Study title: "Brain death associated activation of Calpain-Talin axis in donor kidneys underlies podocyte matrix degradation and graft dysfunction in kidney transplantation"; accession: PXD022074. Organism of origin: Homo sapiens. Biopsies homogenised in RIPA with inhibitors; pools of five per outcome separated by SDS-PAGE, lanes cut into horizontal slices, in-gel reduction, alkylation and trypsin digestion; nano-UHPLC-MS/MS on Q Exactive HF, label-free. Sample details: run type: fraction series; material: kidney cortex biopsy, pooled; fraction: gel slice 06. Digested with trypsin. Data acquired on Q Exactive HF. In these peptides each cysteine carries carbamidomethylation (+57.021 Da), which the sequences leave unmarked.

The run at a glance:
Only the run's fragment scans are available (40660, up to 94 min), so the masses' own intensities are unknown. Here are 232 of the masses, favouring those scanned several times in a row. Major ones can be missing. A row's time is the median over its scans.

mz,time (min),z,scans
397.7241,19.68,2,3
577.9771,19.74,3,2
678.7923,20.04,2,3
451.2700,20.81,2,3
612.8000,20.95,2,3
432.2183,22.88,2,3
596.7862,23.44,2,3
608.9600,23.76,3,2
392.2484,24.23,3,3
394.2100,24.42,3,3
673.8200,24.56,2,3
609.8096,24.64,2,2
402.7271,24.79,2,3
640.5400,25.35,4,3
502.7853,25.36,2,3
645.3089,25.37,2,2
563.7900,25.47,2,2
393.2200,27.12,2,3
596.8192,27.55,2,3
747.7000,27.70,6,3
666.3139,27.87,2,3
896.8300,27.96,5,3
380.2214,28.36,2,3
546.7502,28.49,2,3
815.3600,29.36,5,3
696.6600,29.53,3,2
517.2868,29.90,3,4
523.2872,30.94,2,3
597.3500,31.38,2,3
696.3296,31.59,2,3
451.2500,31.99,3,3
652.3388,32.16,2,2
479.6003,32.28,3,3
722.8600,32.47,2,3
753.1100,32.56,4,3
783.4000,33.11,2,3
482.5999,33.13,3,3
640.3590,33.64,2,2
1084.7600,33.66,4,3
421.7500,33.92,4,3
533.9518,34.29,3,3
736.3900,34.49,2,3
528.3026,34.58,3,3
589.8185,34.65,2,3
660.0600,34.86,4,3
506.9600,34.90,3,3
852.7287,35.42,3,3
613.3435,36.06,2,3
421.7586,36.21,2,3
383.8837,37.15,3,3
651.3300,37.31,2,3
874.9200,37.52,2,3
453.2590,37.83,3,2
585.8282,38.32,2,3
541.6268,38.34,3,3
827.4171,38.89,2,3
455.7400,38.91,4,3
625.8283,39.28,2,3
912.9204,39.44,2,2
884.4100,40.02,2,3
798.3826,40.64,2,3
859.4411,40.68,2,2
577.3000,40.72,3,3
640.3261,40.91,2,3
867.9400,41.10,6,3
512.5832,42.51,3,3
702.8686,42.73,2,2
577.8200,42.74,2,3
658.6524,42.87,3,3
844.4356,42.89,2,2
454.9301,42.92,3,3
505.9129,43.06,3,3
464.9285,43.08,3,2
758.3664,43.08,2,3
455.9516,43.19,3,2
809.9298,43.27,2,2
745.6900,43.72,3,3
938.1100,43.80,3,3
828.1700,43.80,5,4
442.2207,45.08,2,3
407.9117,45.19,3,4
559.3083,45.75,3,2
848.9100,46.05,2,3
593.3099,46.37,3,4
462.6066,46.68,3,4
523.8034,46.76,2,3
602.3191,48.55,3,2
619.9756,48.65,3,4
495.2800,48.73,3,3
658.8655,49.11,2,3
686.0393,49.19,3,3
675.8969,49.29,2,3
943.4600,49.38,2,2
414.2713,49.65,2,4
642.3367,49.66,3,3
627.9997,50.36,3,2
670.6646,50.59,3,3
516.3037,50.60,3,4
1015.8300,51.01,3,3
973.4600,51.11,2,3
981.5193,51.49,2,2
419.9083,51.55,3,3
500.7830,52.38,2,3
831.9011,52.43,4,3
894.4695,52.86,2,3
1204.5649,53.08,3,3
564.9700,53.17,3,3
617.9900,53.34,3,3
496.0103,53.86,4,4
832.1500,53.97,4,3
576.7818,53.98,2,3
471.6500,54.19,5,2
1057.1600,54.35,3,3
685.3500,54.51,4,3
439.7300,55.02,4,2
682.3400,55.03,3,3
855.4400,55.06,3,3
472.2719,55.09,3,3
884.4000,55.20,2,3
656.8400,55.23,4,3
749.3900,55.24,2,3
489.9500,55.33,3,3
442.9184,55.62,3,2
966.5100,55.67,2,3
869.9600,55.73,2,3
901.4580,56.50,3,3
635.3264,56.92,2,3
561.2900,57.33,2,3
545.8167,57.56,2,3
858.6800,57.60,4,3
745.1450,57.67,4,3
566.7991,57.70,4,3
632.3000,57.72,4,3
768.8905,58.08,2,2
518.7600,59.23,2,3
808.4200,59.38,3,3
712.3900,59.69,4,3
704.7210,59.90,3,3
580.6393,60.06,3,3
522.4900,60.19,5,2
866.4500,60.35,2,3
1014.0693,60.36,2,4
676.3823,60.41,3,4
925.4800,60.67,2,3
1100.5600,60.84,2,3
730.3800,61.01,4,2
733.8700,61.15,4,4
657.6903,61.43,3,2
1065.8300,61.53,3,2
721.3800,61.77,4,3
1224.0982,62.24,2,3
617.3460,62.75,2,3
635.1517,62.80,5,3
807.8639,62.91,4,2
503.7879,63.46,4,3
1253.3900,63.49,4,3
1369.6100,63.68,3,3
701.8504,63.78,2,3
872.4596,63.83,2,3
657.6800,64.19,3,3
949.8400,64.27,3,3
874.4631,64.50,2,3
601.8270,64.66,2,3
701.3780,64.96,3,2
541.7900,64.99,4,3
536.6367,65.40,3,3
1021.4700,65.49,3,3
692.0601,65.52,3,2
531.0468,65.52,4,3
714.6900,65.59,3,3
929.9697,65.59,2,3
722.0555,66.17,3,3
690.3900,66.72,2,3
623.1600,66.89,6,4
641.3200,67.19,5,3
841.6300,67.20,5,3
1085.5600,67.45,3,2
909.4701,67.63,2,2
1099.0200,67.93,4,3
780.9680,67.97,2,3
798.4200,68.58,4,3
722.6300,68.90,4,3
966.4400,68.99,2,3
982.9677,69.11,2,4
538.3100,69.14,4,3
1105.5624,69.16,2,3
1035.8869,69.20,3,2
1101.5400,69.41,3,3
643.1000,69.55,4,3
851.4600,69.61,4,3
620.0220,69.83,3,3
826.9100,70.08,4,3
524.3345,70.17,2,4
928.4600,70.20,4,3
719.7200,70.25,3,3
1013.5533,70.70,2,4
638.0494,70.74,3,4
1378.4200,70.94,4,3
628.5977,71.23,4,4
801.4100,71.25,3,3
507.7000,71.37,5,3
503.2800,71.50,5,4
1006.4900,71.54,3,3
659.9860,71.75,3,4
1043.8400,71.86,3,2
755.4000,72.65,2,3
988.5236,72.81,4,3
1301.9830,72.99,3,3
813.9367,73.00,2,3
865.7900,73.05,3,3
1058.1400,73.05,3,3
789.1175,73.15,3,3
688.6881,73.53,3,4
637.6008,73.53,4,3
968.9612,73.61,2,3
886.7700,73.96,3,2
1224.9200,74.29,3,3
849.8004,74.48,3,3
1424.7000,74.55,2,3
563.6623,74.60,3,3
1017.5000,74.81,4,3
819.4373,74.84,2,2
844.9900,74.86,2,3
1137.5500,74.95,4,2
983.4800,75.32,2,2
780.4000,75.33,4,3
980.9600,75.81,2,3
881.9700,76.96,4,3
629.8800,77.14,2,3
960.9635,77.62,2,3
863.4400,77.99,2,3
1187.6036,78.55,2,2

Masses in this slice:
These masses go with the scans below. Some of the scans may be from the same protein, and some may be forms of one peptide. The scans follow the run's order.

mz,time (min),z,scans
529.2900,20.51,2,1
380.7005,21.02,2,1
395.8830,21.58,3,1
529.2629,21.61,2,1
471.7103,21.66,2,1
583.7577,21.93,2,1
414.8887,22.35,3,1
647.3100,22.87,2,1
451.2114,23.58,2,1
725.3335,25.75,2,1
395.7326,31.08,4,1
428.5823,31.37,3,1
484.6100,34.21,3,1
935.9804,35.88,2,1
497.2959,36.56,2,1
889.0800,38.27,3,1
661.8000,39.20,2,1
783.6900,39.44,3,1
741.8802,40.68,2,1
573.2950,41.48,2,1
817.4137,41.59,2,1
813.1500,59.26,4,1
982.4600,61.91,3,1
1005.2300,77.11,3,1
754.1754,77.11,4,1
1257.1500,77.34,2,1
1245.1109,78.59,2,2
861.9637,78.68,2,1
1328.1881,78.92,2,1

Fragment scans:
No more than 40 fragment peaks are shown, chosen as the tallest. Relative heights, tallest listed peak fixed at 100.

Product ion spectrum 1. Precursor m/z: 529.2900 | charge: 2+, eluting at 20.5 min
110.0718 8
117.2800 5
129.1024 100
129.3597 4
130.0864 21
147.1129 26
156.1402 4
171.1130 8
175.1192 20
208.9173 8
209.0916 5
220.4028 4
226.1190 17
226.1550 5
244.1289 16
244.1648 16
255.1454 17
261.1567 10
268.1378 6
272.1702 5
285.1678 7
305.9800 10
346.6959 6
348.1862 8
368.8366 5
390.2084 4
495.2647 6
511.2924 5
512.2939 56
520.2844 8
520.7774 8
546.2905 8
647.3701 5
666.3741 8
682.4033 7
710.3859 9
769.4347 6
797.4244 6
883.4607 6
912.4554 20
Peak assignments: y1 = 147.1129, y2 = 261.1567, y3 = 348.1862, y5 = 546.2905, b2 = 285.1678, b4 = 512.2939, b6 = 710.3859, b7 = 797.4244, y1-H2O = 129.1024, y1-NH3 = 130.0864, y2-NH3 = 244.1289, b2-NH3 = 268.1378, b4-NH3 = 495.2647, b6-H2O^2 = 346.6959, b7-H2O^2 = 390.2084, a6 = 682.4033, a7 = 769.4347, p-H2O^2 = 520.2844, p-NH3^2 = 520.7774
Putative IDs:
1) QRLNPTSNK (near certain, 99%)
From: Tight junction protein 2 (TJP2, Q9UDY2)

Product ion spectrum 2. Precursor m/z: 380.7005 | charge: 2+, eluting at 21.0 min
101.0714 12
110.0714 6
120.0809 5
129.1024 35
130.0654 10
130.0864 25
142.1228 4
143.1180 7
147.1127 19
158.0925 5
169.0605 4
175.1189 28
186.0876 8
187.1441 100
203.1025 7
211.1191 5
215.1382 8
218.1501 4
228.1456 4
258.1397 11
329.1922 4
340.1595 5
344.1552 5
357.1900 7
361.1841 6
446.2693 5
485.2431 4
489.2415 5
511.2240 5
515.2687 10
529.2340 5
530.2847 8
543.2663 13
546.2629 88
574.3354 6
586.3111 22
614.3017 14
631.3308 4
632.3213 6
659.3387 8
Peak assignments: y1 = 175.1189, y3 = 361.1841, y4 = 489.2415, y5 = 546.2629, y6 = 659.3387, b2 = 215.1382, y1-NH3 = 158.0925, y3-NH3 = 344.1552, y5-NH3 = 529.2340, a2 = 187.1441, int. GQ = 186.0876, Imm-Q = 101.0714
Putative IDs:
1) TLGQGER (near certain, 99%)
From: Pleckstrin homology domain-containing family A member 7 (PLEKHA7, Q6IQ23)

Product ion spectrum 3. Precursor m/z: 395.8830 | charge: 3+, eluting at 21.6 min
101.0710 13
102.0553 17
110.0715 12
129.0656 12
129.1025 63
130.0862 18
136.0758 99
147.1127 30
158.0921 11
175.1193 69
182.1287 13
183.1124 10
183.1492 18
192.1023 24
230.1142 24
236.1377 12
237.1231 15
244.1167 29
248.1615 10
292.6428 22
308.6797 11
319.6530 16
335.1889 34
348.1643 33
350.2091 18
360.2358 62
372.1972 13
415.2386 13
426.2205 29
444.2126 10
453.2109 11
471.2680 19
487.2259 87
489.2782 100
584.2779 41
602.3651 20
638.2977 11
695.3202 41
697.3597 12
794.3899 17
Peak assignments: y1 = 175.1193, y3 = 360.2358, y4 = 489.2782, y5 = 602.3651, y6^2 = 350.2091, b3 = 372.1972, b4 = 487.2259, b4^2 = 244.1167, b5 = 584.2779, b5^2 = 292.6428, b6 = 697.3597, y1-NH3 = 158.0921, y4-H2O = 471.2680, y4-H2O^2 = 236.1377, Imm-Q = 101.0710, Imm-E = 102.0553
Putative IDs:
1) SQRDPLEGKR (near certain, 99%)
From: Pleckstrin homology domain-containing family A member 7 (PLEKHA7, Q6IQ23)
Likely also present: YTQVGPDHNR, charge 3, m/z 396.19; its peaks: y3 = 426.2205, y5 = 638.2977, y6 = 695.3202, y7 = 794.3899

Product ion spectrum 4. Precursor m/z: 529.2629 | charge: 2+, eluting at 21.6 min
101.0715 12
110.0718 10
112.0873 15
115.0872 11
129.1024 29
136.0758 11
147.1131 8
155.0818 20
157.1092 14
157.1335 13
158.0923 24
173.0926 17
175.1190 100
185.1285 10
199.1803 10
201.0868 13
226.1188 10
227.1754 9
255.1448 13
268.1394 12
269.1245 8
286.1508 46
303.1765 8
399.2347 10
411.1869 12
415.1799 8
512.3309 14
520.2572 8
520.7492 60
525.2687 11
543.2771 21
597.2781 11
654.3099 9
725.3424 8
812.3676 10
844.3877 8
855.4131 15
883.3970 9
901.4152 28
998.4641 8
Peak assignments: y1 = 175.1190, y7 = 844.3877, y8 = 901.4152, b5 = 597.2781, b6 = 725.3424, b7 = 812.3676, b8 = 883.3970, y1-H2O = 157.1092, y1-NH3 = 158.0923, a8 = 855.4131, p-H2O^2 = 520.2572, p-NH3^2 = 520.7492, Imm-Q = 101.0715, Imm-R-NH3 = 112.0873, Imm-Y = 136.0758
Putative IDs:
1) RGYYGQSAR (near certain, 99%)
From: Tight junction protein 2 (TJP2, Q9UDY2)

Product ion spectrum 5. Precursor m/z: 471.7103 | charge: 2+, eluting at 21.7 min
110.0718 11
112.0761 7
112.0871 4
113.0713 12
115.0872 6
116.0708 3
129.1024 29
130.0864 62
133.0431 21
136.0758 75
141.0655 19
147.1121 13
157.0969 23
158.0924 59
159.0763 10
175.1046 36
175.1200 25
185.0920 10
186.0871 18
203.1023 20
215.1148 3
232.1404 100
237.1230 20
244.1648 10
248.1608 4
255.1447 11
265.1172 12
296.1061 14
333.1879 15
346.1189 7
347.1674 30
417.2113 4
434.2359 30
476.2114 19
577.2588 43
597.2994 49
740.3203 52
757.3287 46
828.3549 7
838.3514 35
Peak assignments: y1 = 175.1200, y3 = 333.1879, y4 = 434.2359, y5 = 597.2994, y6 = 757.3287, b2 = 186.0871, b3 = 346.1189, y4-NH3 = 417.2113, a2 = 158.0924, Imm-R-NH3 = 112.0871, Imm-C(cam) = 133.0431, Imm-Y = 136.0758
Putative IDs:
1) NACYTGTR (near certain, 99%)
From: Plexin-B2 (PLXNB2, O15031)

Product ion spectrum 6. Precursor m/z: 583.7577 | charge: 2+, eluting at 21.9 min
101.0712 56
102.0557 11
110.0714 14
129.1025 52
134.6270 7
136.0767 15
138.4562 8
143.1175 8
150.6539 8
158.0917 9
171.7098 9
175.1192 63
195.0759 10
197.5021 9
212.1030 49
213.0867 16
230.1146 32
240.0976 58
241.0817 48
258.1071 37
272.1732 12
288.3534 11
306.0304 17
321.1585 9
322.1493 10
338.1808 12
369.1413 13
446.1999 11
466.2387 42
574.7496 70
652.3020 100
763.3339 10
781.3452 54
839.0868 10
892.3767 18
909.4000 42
Peak assignments: y1 = 175.1192, y2 = 338.1808, y3 = 466.2387, y5 = 652.3020, y6 = 781.3452, y7 = 909.4000, b2 = 258.1071, y1-NH3 = 158.0917, y6-H2O = 763.3339, y7-NH3 = 892.3767, y7-H2O^2 = 446.1999, b2-H2O = 240.0976, b2-NH3 = 241.0817, b3-NH3 = 369.1413, a1 = 101.0712, a2 = 230.1146, p-H2O^2 = 574.7496, Imm-E = 102.0557, Imm-Y = 136.0767
Putative IDs:
1) QEQEGEQYR (near certain, 99%)
From: Pleckstrin homology domain-containing family A member 7 (PLEKHA7, Q6IQ23)

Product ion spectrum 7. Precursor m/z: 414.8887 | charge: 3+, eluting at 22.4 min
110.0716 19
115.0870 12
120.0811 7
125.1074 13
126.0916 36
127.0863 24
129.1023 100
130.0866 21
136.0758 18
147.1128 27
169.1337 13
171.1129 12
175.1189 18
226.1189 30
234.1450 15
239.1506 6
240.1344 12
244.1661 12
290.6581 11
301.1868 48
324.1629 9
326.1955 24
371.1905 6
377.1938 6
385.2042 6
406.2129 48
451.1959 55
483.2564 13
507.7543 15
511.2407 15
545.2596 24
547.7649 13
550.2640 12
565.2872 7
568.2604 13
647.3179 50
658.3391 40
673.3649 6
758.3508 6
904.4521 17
Peak assignments: y1 = 147.1128, y2 = 234.1450, y4 = 451.1959, y5 = 550.2640, y6 = 647.3179, y6^2 = 324.1629, y8 = 904.4521, y10^2 = 565.2872, y10^3 = 377.1938, y1-H2O = 129.1023, y1-NH3 = 130.0866, y7-H2O = 758.3508, y9-H2O^2 = 507.7543, int. PQKE = 483.2564
Putative IDs:
1) LPQKEPVGCSK (near certain, 99%)
From: NHS-like protein 3 (NHSL3, Q9P206)

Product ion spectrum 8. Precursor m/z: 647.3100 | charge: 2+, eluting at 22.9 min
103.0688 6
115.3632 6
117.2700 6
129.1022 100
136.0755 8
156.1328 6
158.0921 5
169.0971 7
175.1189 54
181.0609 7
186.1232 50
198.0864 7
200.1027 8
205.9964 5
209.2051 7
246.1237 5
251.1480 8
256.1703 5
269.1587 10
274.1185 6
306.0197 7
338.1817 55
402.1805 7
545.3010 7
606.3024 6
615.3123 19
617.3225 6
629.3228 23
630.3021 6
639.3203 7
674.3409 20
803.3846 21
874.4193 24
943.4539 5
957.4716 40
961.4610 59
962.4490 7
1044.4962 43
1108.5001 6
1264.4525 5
Peak assignments: y1 = 175.1189, y4 = 545.3010, y5 = 674.3409, y6 = 803.3846, y7 = 874.4193, y8 = 961.4610, y9 = 1108.5001, b2 = 186.1232, y1-NH3 = 158.0921, y8-H2O = 943.4539, y9-CH4SO = 1044.4962, b2-NH3 = 169.0971, b3-CH4SO = 269.1587, b4-H2O = 402.1805
Putative IDs:
1) GKM[Oxidation]SAEEQLER (near certain, 99%)
From: Pleckstrin homology domain-containing family A member 7 (PLEKHA7, Q6IQ23)

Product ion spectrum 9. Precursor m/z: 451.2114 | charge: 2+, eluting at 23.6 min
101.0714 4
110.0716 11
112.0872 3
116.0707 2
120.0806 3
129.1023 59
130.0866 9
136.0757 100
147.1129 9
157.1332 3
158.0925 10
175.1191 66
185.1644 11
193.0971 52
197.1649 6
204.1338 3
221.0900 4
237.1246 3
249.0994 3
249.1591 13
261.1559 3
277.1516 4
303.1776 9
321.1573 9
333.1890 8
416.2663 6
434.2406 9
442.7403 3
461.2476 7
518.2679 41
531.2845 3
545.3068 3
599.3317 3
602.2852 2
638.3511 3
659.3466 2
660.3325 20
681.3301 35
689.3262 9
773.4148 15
Peak assignments: y1 = 175.1191, y3 = 333.1890, y4 = 461.2476, y5 = 518.2679, y6 = 681.3301, b2 = 221.0900, y1-NH3 = 158.0925, a2 = 193.0971, Imm-Q = 101.0714, Imm-R-NH3 = 112.0872, Imm-Y = 136.0757
Putative IDs:
1) GYYGQSAR (near certain, 99%)
From: Tight junction protein 2 (TJP2, Q9UDY2)

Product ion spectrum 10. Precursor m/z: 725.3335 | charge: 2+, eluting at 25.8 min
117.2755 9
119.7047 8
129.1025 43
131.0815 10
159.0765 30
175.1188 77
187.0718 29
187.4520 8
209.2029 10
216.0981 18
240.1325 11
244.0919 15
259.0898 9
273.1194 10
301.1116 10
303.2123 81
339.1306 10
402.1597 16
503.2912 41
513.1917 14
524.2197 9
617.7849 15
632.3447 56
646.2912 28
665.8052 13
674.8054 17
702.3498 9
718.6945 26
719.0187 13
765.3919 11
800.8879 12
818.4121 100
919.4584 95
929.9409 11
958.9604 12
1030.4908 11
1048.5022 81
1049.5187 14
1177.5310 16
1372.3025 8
Peak assignments: y1 = 175.1188, y2 = 303.2123, y4 = 503.2912, y6 = 818.4121, y7 = 919.4584, y8 = 1048.5022, y9 = 1177.5310, y10^2 = 617.7849, y11^2 = 646.2912, y12^2 = 674.8054, b2 = 159.0765, b3 = 216.0981, b4 = 273.1194, b5 = 402.1597, y8-H2O = 1030.4908, y12-H2O^2 = 665.8052, b6-H2O = 513.1917, a2 = 131.0815, int. GE = 187.0718, int. GGE = 244.0919, int. EE = 259.0898, int. GGGE = 301.1116
Putative IDs:
1) TGGGEETWEAEKR (near certain, 99%)
From: Paralemmin-3 (PALM3, A6NDB9)

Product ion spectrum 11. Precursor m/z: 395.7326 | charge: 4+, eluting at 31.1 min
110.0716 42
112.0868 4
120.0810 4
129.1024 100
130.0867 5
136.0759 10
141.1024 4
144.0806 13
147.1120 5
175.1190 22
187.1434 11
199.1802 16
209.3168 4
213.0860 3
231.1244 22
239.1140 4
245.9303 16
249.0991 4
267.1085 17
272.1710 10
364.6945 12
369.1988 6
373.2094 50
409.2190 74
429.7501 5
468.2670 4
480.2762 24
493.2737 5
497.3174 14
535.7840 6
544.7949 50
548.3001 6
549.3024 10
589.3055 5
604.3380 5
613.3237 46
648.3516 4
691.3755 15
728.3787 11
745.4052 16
Peak assignments: y1 = 175.1190, y2 = 272.1710, y5 = 648.3516, y6 = 745.4052, y6^2 = 373.2094, y7^2 = 429.7501, y8^2 = 480.2762, y9^2 = 544.7949, y10^2 = 613.3237, y10^3 = 409.2190, y4-NH3 = 468.2670, y6-NH3 = 728.3787, y6-NH3^2 = 364.6945, y9-H2O^2 = 535.7840, b5-NH3 = 604.3380, a2 = 199.1802, int. HE-CO = 239.1140, int. HE-H2O = 249.0991, int. HE = 267.1085, Imm-H = 110.0716, Imm-R-NH3 = 112.0868, Imm-Y = 136.0759
Putative IDs:
1) IIKHETLPYGRPR (near certain, 99%)
From: Ectonucleotide pyrophosphatase/phosphodiesterase family member 1 (ENPP1, P22413)

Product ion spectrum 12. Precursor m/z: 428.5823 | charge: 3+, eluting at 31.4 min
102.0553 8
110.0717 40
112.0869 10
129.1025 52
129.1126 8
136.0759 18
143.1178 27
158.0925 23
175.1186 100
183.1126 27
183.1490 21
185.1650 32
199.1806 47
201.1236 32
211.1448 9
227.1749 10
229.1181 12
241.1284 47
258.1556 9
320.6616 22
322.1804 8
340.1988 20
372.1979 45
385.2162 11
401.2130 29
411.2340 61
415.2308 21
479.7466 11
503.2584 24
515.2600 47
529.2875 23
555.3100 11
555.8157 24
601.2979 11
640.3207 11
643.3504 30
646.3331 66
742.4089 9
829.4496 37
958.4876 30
Peak assignments: y1 = 175.1186, y3 = 401.2130, y4 = 515.2600, y5 = 643.3504, y5^2 = 322.1804, y6 = 742.4089, y7 = 829.4496, y7^2 = 415.2308, y8 = 958.4876, y8^2 = 479.7466, y9^2 = 529.2875, b2 = 227.1749, b10^2 = 555.3100, y1-NH3 = 158.0925, a2 = 199.1806, int. VE-CO = 201.1236, int. VE = 229.1181, int. KNP = 340.1988, Imm-E = 102.0553, Imm-R-NH3 = 112.0869, Imm-R = 129.1126
Putative IDs:
1) ILVESVKNPER (near certain, 99%)
From: Pleckstrin homology domain-containing family A member 7 (PLEKHA7, Q6IQ23)

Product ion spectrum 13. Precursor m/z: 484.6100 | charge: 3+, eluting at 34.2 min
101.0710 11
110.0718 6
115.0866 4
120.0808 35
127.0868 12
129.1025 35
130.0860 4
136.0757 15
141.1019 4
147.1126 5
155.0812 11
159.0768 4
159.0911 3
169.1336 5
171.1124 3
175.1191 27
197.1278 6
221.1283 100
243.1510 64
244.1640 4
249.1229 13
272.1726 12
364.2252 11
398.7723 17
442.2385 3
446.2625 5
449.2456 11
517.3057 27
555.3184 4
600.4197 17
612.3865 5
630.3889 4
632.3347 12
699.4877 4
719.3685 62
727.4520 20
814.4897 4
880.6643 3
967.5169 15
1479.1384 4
Peak assignments: y1 = 175.1191, y2 = 272.1726, y4^2 = 243.1510, y8^2 = 449.2456, y12^3 = 446.2625, b4 = 442.2385, b5 = 555.3184, b9 = 967.5169, a2 = 159.0768
Putative IDs:
1) DAVRIPTVDGRPR (very likely, 90%)
From: NHS-like protein 3 (NHSL3, Q9P206)

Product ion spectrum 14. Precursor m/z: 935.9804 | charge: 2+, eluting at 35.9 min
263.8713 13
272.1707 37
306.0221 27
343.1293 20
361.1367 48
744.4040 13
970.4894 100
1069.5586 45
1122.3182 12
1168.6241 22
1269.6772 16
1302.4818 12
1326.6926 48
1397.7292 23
Peak assignments: y2 = 272.1707, y6 = 744.4040, y8 = 970.4894, y9 = 1069.5586, y10 = 1168.6241, y11 = 1269.6772, y12 = 1326.6926, y13 = 1397.7292, b4 = 361.1367
Putative IDs:
1) STGDIAGTVVPETNKEPR (near certain, 99%)
From: Tight junction protein 2 (TJP2, Q9UDY2)

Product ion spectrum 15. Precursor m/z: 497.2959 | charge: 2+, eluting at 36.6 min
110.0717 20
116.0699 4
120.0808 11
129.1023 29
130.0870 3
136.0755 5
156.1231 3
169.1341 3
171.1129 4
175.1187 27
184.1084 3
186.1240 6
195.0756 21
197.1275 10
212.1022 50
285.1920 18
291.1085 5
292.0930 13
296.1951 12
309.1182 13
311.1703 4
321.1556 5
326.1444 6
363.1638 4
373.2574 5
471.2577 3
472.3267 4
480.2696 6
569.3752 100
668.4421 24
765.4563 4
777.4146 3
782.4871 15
Peak assignments: y1 = 175.1187, y3 = 373.2574, y4 = 472.3267, y5 = 569.3752, y5^2 = 285.1920, y6 = 668.4421, y7 = 782.4871, b2 = 212.1022, b3 = 326.1444, y7-NH3 = 765.4563, b2-NH3 = 195.0756, b3-NH3 = 309.1182, a2 = 184.1084, int. VP-CO = 169.1341, int. VP = 197.1275, int. VPV = 296.1951, int. PNV = 311.1703
Putative IDs:
1) NPNVPVVVR (near certain, 99%)
From: Pleckstrin homology domain-containing family A member 7 (PLEKHA7, Q6IQ23)

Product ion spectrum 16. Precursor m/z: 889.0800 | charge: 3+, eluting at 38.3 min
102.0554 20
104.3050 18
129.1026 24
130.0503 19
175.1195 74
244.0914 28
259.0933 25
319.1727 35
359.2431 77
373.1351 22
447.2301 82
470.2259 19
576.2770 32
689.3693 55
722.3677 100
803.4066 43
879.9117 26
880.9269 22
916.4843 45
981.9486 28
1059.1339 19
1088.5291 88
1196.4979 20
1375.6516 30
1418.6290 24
Peak assignments: y1 = 175.1195, y3 = 319.1727, y4 = 447.2301, y5 = 576.2770, y6 = 689.3693, y7 = 803.4066, y8 = 916.4843, y10 = 1088.5291, y13 = 1375.6516, b3 = 244.0914, b4 = 373.1351, int. EE = 259.0933, Imm-E = 102.0554
Putative IDs:
1) GGEESLETEKTQGTEGDLNLEQGSR as its M+1 isotope (very likely, 85%)
From: Paralemmin-3 (PALM3, A6NDB9)

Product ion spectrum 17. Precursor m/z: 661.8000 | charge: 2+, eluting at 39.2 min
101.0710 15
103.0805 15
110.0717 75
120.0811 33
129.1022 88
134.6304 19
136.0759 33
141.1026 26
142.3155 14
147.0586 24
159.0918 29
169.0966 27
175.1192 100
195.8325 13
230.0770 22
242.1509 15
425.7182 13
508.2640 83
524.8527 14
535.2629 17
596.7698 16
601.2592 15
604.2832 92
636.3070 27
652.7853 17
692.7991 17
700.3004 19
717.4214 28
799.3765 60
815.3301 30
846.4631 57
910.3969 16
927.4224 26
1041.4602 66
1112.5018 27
Peak assignments: y1 = 175.1192, y3 = 508.2640, y6^2 = 425.7182, y10^2 = 604.2832, b2 = 230.0770, b7 = 700.3004, b8 = 815.3301, p-H2O^2 = 652.7853, Imm-F = 120.0811, Imm-W = 159.0918
Putative IDs:
1) DNAGDRADFWR (near certain, 98%)
From: Tight junction protein 2 (TJP2, Q9UDY2)

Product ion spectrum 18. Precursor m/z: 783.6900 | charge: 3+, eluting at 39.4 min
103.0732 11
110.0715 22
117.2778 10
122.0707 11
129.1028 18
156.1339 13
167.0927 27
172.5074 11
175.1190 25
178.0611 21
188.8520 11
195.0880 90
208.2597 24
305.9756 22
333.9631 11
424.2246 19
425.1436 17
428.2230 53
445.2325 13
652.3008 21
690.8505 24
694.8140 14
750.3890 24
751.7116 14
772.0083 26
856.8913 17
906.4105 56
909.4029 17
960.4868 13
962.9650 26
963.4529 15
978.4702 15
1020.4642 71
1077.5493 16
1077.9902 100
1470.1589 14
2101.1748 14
Compared with scan 6, this peptide measures about 1182.55 Da heavier. Shared peaks include that scan's y1, y5 and y7.
Peak assignments: y1 = 175.1190, y5 = 652.3008, y7 = 909.4029, y13^2 = 856.8913, y14^2 = 906.4105, y15^2 = 962.9650, y16^2 = 1020.4642, y17^2 = 1077.9902, b2 = 195.0880, b4 = 425.1436, a2 = 167.0927, Imm-H = 110.0715
Putative IDs:
1) GHDDIVNFERQEQEGEQYR (very likely, 90%)
From: Pleckstrin homology domain-containing family A member 7 (PLEKHA7, Q6IQ23)

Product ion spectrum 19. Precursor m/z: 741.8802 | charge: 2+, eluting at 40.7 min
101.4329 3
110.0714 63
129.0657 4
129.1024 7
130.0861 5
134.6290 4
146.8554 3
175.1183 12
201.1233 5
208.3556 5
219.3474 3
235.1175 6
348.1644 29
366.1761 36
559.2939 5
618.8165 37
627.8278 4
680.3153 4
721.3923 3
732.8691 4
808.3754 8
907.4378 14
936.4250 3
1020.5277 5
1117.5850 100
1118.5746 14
Peak assignments: y1 = 175.1183, y5 = 680.3153, y6 = 808.3754, y7 = 907.4378, y8 = 1020.5277, y9 = 1117.5850, y9^2 = 559.2939, y10^2 = 627.8278, b3 = 366.1761, y10-H2O^2 = 618.8165, b3-H2O = 348.1644, a2 = 201.1233, p-H2O^2 = 732.8691, int. HP = 235.1175, Imm-H = 110.0714
Putative IDs:
1) EVHPLVQCPFTR (near certain, 99%)
From: Ectonucleotide pyrophosphatase/phosphodiesterase family member 1 (ENPP1, P22413)

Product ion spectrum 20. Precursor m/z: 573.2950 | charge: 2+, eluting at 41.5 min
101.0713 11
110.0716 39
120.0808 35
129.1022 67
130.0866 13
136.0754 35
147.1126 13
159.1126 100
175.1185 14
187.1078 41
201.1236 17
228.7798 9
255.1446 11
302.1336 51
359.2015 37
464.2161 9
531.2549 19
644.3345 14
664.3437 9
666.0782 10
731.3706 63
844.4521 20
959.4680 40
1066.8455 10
Peak assignments: y1 = 175.1185, y3 = 359.2015, y5 = 531.2549, y6 = 644.3345, y7 = 731.3706, y8 = 844.4521, y9 = 959.4680, b2 = 187.1078, b3 = 302.1336, y2-NH3 = 255.1446, a2 = 159.1126, int. IS = 201.1236
Putative IDs:
1) SVDISLGDSPR (near certain, 99%)
From: Pleckstrin homology domain-containing family A member 7 (PLEKHA7, Q6IQ23)

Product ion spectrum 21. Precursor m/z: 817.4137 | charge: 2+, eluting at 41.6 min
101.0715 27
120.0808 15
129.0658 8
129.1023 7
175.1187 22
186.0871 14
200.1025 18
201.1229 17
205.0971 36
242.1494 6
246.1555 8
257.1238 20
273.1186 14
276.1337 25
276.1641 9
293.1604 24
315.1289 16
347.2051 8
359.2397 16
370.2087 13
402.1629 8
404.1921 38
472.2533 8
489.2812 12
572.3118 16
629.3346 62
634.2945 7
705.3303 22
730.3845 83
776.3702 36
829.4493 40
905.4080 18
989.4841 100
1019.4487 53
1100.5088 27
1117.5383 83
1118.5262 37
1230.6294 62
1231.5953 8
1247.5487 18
Peak assignments: y1 = 175.1187, y2 = 276.1641, y3 = 347.2051, y5 = 572.3118, y6 = 629.3346, y7 = 730.3845, y8 = 829.4493, y9 = 989.4841, y10 = 1117.5383, y11 = 1230.6294, b2 = 205.0971, b3 = 276.1337, b4 = 404.1921, y10-NH3 = 1100.5088, int. GA = 129.0658, int. AQ = 200.1025, int. QL = 242.1494, int. GAQ = 257.1238, int. QLQ = 370.2087, Imm-Q = 101.0715, Imm-F = 120.0808
Putative IDs:
1) FGAQLQCVTGPQATR (near certain, 99%)
From: Plexin-B2 (PLXNB2, O15031)
Likely also present: ISGQEVNEAACDIAR, charge 2, m/z 816.89; its peaks: b2 = 201.1229, y2 = 246.1555, y3 = 359.2397, y5 = 634.2945, y6 = 705.3303, y7 = 776.3702, y8 = 905.4080, y9 = 1019.4487, y10 = 1118.5262

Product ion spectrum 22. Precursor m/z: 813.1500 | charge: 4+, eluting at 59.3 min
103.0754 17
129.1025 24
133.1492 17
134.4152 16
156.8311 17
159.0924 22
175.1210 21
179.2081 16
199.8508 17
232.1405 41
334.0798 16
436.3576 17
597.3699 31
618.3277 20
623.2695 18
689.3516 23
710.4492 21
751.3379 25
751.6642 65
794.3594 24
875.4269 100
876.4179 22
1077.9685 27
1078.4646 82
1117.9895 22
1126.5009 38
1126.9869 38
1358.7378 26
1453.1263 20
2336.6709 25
Peak assignments: y1 = 175.1210, y2 = 232.1405, y5 = 623.2695, y18^2 = 1077.9685, y19^2 = 1126.5009, y19^3 = 751.3379, b6 = 597.3699, b7 = 710.4492, y19-NH3^2 = 1117.9895, y18^2 iso1 = 1078.4646
Putative IDs:
1) KVQVAALQASPPLDQDDRAFEVMDEFDGR as its M+2 isotope (likely, 80%)
2) KVQVAALQASPPLDQ[Deamidated]DDRAFEVMDEFDGR as its M+1 isotope (long shot, 5%)
Either deamidation, or the instrument picked a heavier isotope.
From: Tight junction protein 2 (TJP2, Q9UDY2)

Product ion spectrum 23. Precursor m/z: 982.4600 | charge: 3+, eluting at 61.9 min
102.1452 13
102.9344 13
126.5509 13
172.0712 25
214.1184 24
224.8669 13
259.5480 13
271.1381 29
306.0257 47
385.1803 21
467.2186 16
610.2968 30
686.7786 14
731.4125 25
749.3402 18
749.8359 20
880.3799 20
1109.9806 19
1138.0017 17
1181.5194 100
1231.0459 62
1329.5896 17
Peak assignments: y6 = 731.4125, y10^2 = 610.2968, y12^2 = 749.3402, y14^2 = 880.3799, y19^2 = 1138.0017, y20^2 = 1181.5194, y21^2 = 1231.0459, b2 = 172.0712, b3 = 271.1381, b4 = 385.1803, b5-NH3 = 467.2186, int. VN = 214.1184, y12^2 iso1 = 749.8359
Putative IDs:
1) NGVNVVSGPVFDFDYDGRCDSLENLR as its M+1 isotope (very likely, 90%)
From: Ectonucleotide pyrophosphatase/phosphodiesterase family member 1 (ENPP1, P22413)

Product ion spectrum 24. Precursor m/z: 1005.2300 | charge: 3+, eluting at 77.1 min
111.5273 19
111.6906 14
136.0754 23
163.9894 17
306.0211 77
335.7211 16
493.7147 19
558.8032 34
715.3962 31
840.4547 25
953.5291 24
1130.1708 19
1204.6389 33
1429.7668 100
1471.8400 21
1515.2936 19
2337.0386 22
Peak assignments: y11 = 1204.6389, y13 = 1429.7668, y13^2 = 715.3962, b8 = 840.4547, b9 = 953.5291, b10^2 = 558.8032, b13 = 1471.8400, Imm-Y = 136.0754
Putative IDs:
1) GLVREDAVLYLLEIPKGEMVTILAQSR (toss-up, 60%)
From: Tight junction protein 2 (TJP2, Q9UDY2), if the peptide is right

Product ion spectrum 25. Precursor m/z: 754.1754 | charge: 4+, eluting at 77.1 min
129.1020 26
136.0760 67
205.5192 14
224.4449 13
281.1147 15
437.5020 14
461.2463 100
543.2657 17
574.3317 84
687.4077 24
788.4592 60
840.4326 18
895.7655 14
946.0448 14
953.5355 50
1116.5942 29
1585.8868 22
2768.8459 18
Peak assignments: y4 = 461.2463, y5 = 574.3317, y6 = 687.4077, y7 = 788.4592, b9 = 953.5355, b10 = 1116.5942, Imm-Y = 136.0760
Putative IDs:
1) GLVREDAVLYLLEIPKGEMVTILAQSR (toss-up, 60%)
From: Tight junction protein 2 (TJP2, Q9UDY2), if the peptide is right

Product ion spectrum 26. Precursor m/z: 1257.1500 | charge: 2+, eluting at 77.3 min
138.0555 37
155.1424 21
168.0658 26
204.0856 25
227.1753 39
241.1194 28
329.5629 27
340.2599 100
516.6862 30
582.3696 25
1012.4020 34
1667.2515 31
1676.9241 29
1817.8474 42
Peak assignments: y9 = 1012.4020, y17 = 1817.8474, b2 = 227.1753, b3 = 340.2599
Putative IDs:
1) IILILEGGYNLTSISESMAACTR as its M+1 isotope (toss-up, 55%)
From: Protein deacetylase HDAC6 (HDAC6, Q9UBN7), if the peptide is right

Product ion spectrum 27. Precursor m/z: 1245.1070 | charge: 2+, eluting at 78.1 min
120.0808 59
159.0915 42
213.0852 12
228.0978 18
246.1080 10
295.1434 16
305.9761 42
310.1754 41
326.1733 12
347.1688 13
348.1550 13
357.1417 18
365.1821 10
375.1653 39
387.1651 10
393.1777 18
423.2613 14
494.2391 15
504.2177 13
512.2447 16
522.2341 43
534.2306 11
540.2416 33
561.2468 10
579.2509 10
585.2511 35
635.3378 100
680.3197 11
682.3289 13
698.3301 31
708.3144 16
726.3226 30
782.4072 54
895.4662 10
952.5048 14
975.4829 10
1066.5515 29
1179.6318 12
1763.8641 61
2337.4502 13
Peak assignments: y2 = 310.1754, y3 = 423.2613, y5 = 635.3378, y6 = 782.4072, y8 = 952.5048, y9 = 1066.5515, y10 = 1179.6318, y16 = 1763.8641, y17^2 = 975.4829, b3 = 246.1080, b4 = 393.1777, b5 = 540.2416, b6 = 726.3226, b3-H2O = 228.0978, b4-H2O = 375.1653, b5-H2O = 522.2341, b6-H2O = 708.3144, a4 = 365.1821, a6 = 698.3301, int. PD = 213.0852, int. FF = 295.1434, int. PGSD = 357.1417, int. PGSDVE = 585.2511, Imm-F = 120.0808, Imm-W = 159.0915
Putative IDs:
1) SGTFFWPGSDVEINGIFPDIYK (near certain, 99%)
From: Ectonucleotide pyrophosphatase/phosphodiesterase family member 1 (ENPP1, P22413)

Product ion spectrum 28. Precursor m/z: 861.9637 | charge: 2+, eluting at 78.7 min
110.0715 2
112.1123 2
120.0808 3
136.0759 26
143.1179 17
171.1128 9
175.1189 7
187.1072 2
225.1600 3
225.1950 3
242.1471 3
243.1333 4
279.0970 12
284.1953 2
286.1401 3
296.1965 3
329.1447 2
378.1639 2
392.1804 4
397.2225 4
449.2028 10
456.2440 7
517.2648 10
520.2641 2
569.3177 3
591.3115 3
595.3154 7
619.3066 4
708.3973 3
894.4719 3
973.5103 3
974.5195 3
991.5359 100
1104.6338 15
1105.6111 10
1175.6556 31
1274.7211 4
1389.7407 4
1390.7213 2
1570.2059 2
Peak assignments: y1 = 175.1189, y5 = 595.3154, y6 = 708.3973, y7 = 894.4719, y8 = 991.5359, y9 = 1104.6338, y10 = 1175.6556, y11 = 1274.7211, y12 = 1389.7407, b2 = 171.1128, b4 = 449.2028, b6 = 619.3066, y8-H2O = 973.5103, y8-NH3 = 974.5195, a2 = 143.1179, a6 = 591.3115, int. SV = 187.1072, int. YD = 279.0970, int. VAL = 284.1953, int. DVA = 286.1401, int. YDV = 378.1639, int. LYD = 392.1804, int. LPW = 397.2225, Imm-F = 120.0808, Imm-Y = 136.0759
Putative IDs:
1) GLYDVALPWLSSVFR (near certain, 99%)
From: SH3 domain and tetratricopeptide repeat-containing protein 1 (SH3TC1, Q8TE82)

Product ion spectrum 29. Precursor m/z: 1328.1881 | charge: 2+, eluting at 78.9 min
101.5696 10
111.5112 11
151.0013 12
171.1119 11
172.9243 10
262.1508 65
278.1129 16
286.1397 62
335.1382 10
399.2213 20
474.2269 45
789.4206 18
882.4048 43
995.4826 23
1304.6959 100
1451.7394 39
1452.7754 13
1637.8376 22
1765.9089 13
Peak assignments: y2 = 262.1508, y4 = 474.2269, y7 = 882.4048, y8 = 995.4826, y11 = 1304.6959, y12 = 1451.7394, y13 = 1637.8376, y14 = 1765.9089, b2 = 171.1119, b3 = 286.1397, b4 = 399.2213, b7 = 789.4206, int. NY = 278.1129
Putative IDs:
1) AVDLLNYTQWFPIVIFFNPDSR (near certain, 99%)
From: Tight junction protein 2 (TJP2, Q9UDY2)

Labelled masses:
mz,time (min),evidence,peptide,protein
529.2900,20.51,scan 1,QRLNPTSNK,TJP2
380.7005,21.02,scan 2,TLGQGER,PLEKHA7
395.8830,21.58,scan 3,SQRDPLEGKR,PLEKHA7
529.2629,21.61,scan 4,RGYYGQSAR,TJP2
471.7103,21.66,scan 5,NACYTGTR,PLXNB2
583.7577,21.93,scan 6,QEQEGEQYR,PLEKHA7
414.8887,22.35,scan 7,LPQKEPVGCSK,NHSL3
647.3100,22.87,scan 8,GKM[Oxidation]SAEEQLER,PLEKHA7
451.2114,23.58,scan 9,GYYGQSAR,TJP2
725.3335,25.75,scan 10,TGGGEETWEAEKR,PALM3
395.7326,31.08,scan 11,IIKHETLPYGRPR,ENPP1
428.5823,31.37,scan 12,ILVESVKNPER,PLEKHA7
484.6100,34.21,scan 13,DAVRIPTVDGRPR,NHSL3
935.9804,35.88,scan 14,STGDIAGTVVPETNKEPR,TJP2
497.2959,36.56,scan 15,NPNVPVVVR,PLEKHA7
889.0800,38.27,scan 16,GGEESLETEKTQGTEGDLNLEQGSR as its M+1 isotope,PALM3
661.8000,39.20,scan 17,DNAGDRADFWR,TJP2
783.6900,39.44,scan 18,GHDDIVNFERQEQEGEQYR,PLEKHA7
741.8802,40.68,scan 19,EVHPLVQCPFTR,ENPP1
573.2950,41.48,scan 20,SVDISLGDSPR,PLEKHA7
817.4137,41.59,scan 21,FGAQLQCVTGPQATR,PLXNB2
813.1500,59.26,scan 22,KVQVAALQASPPLDQDDRAFEVMDEFDGR as its M+2 isotope (uncertain),TJP2
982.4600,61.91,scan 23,NGVNVVSGPVFDFDYDGRCDSLENLR as its M+1 isotope,ENPP1
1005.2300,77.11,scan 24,GLVREDAVLYLLEIPKGEMVTILAQSR (uncertain),"TJP2, if the peptide is right"
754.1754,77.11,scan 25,GLVREDAVLYLLEIPKGEMVTILAQSR (uncertain),"TJP2, if the peptide is right"
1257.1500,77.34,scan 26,IILILEGGYNLTSISESMAACTR as its M+1 isotope (uncertain),"HDAC6, if the peptide is right"
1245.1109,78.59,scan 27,SGTFFWPGSDVEINGIFPDIYK,ENPP1
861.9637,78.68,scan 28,GLYDVALPWLSSVFR,SH3TC1
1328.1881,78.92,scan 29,AVDLLNYTQWFPIVIFFNPDSR,TJP2

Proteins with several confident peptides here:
- Scans 1, 4, 9, 14, 17, 22 and 29: 7 peptides of Tight junction protein 2 (TJP2, Q9UDY2). These scans cover residues 121-149, 461-478, 677-687, 797-818, 826-834 and 1176-1184 of its 1190 residues. Scans 24 and 25 may belong here too.
- Scans 2, 3, 6, 8, 12, 15, 18 and 20: 8 peptides of Pleckstrin homology domain-containing family A member 7 (PLEKHA7, Q6IQ23). These scans cover residues 160-168, 328-356, 604-614, 831-841, 1069-1079 and 1094-1100 of its 1121 residues.
- Scans 5 and 21: 2 peptides of Plexin-B2 (PLXNB2, O15031). These scans cover residues 328-335 and 942-956 of its 1838 residues.
- Scans 7 and 13: 2 peptides of NHS-like protein 3 (NHSL3, Q9P206). These scans cover residues 193-205 and 796-806 of its 1035 residues.
- Scans 10 and 16: 2 peptides of Paralemmin-3 (PALM3, A6NDB9). These scans cover residues 384-396 and 521-545 of its 673 residues.
- Scans 11, 19, 23 and 27: 4 peptides of Ectonucleotide pyrophosphatase/phosphodiesterase family member 1 (ENPP1, P22413). These scans cover residues 317-338, 607-618, 651-663 and 789-814 of its 925 residues.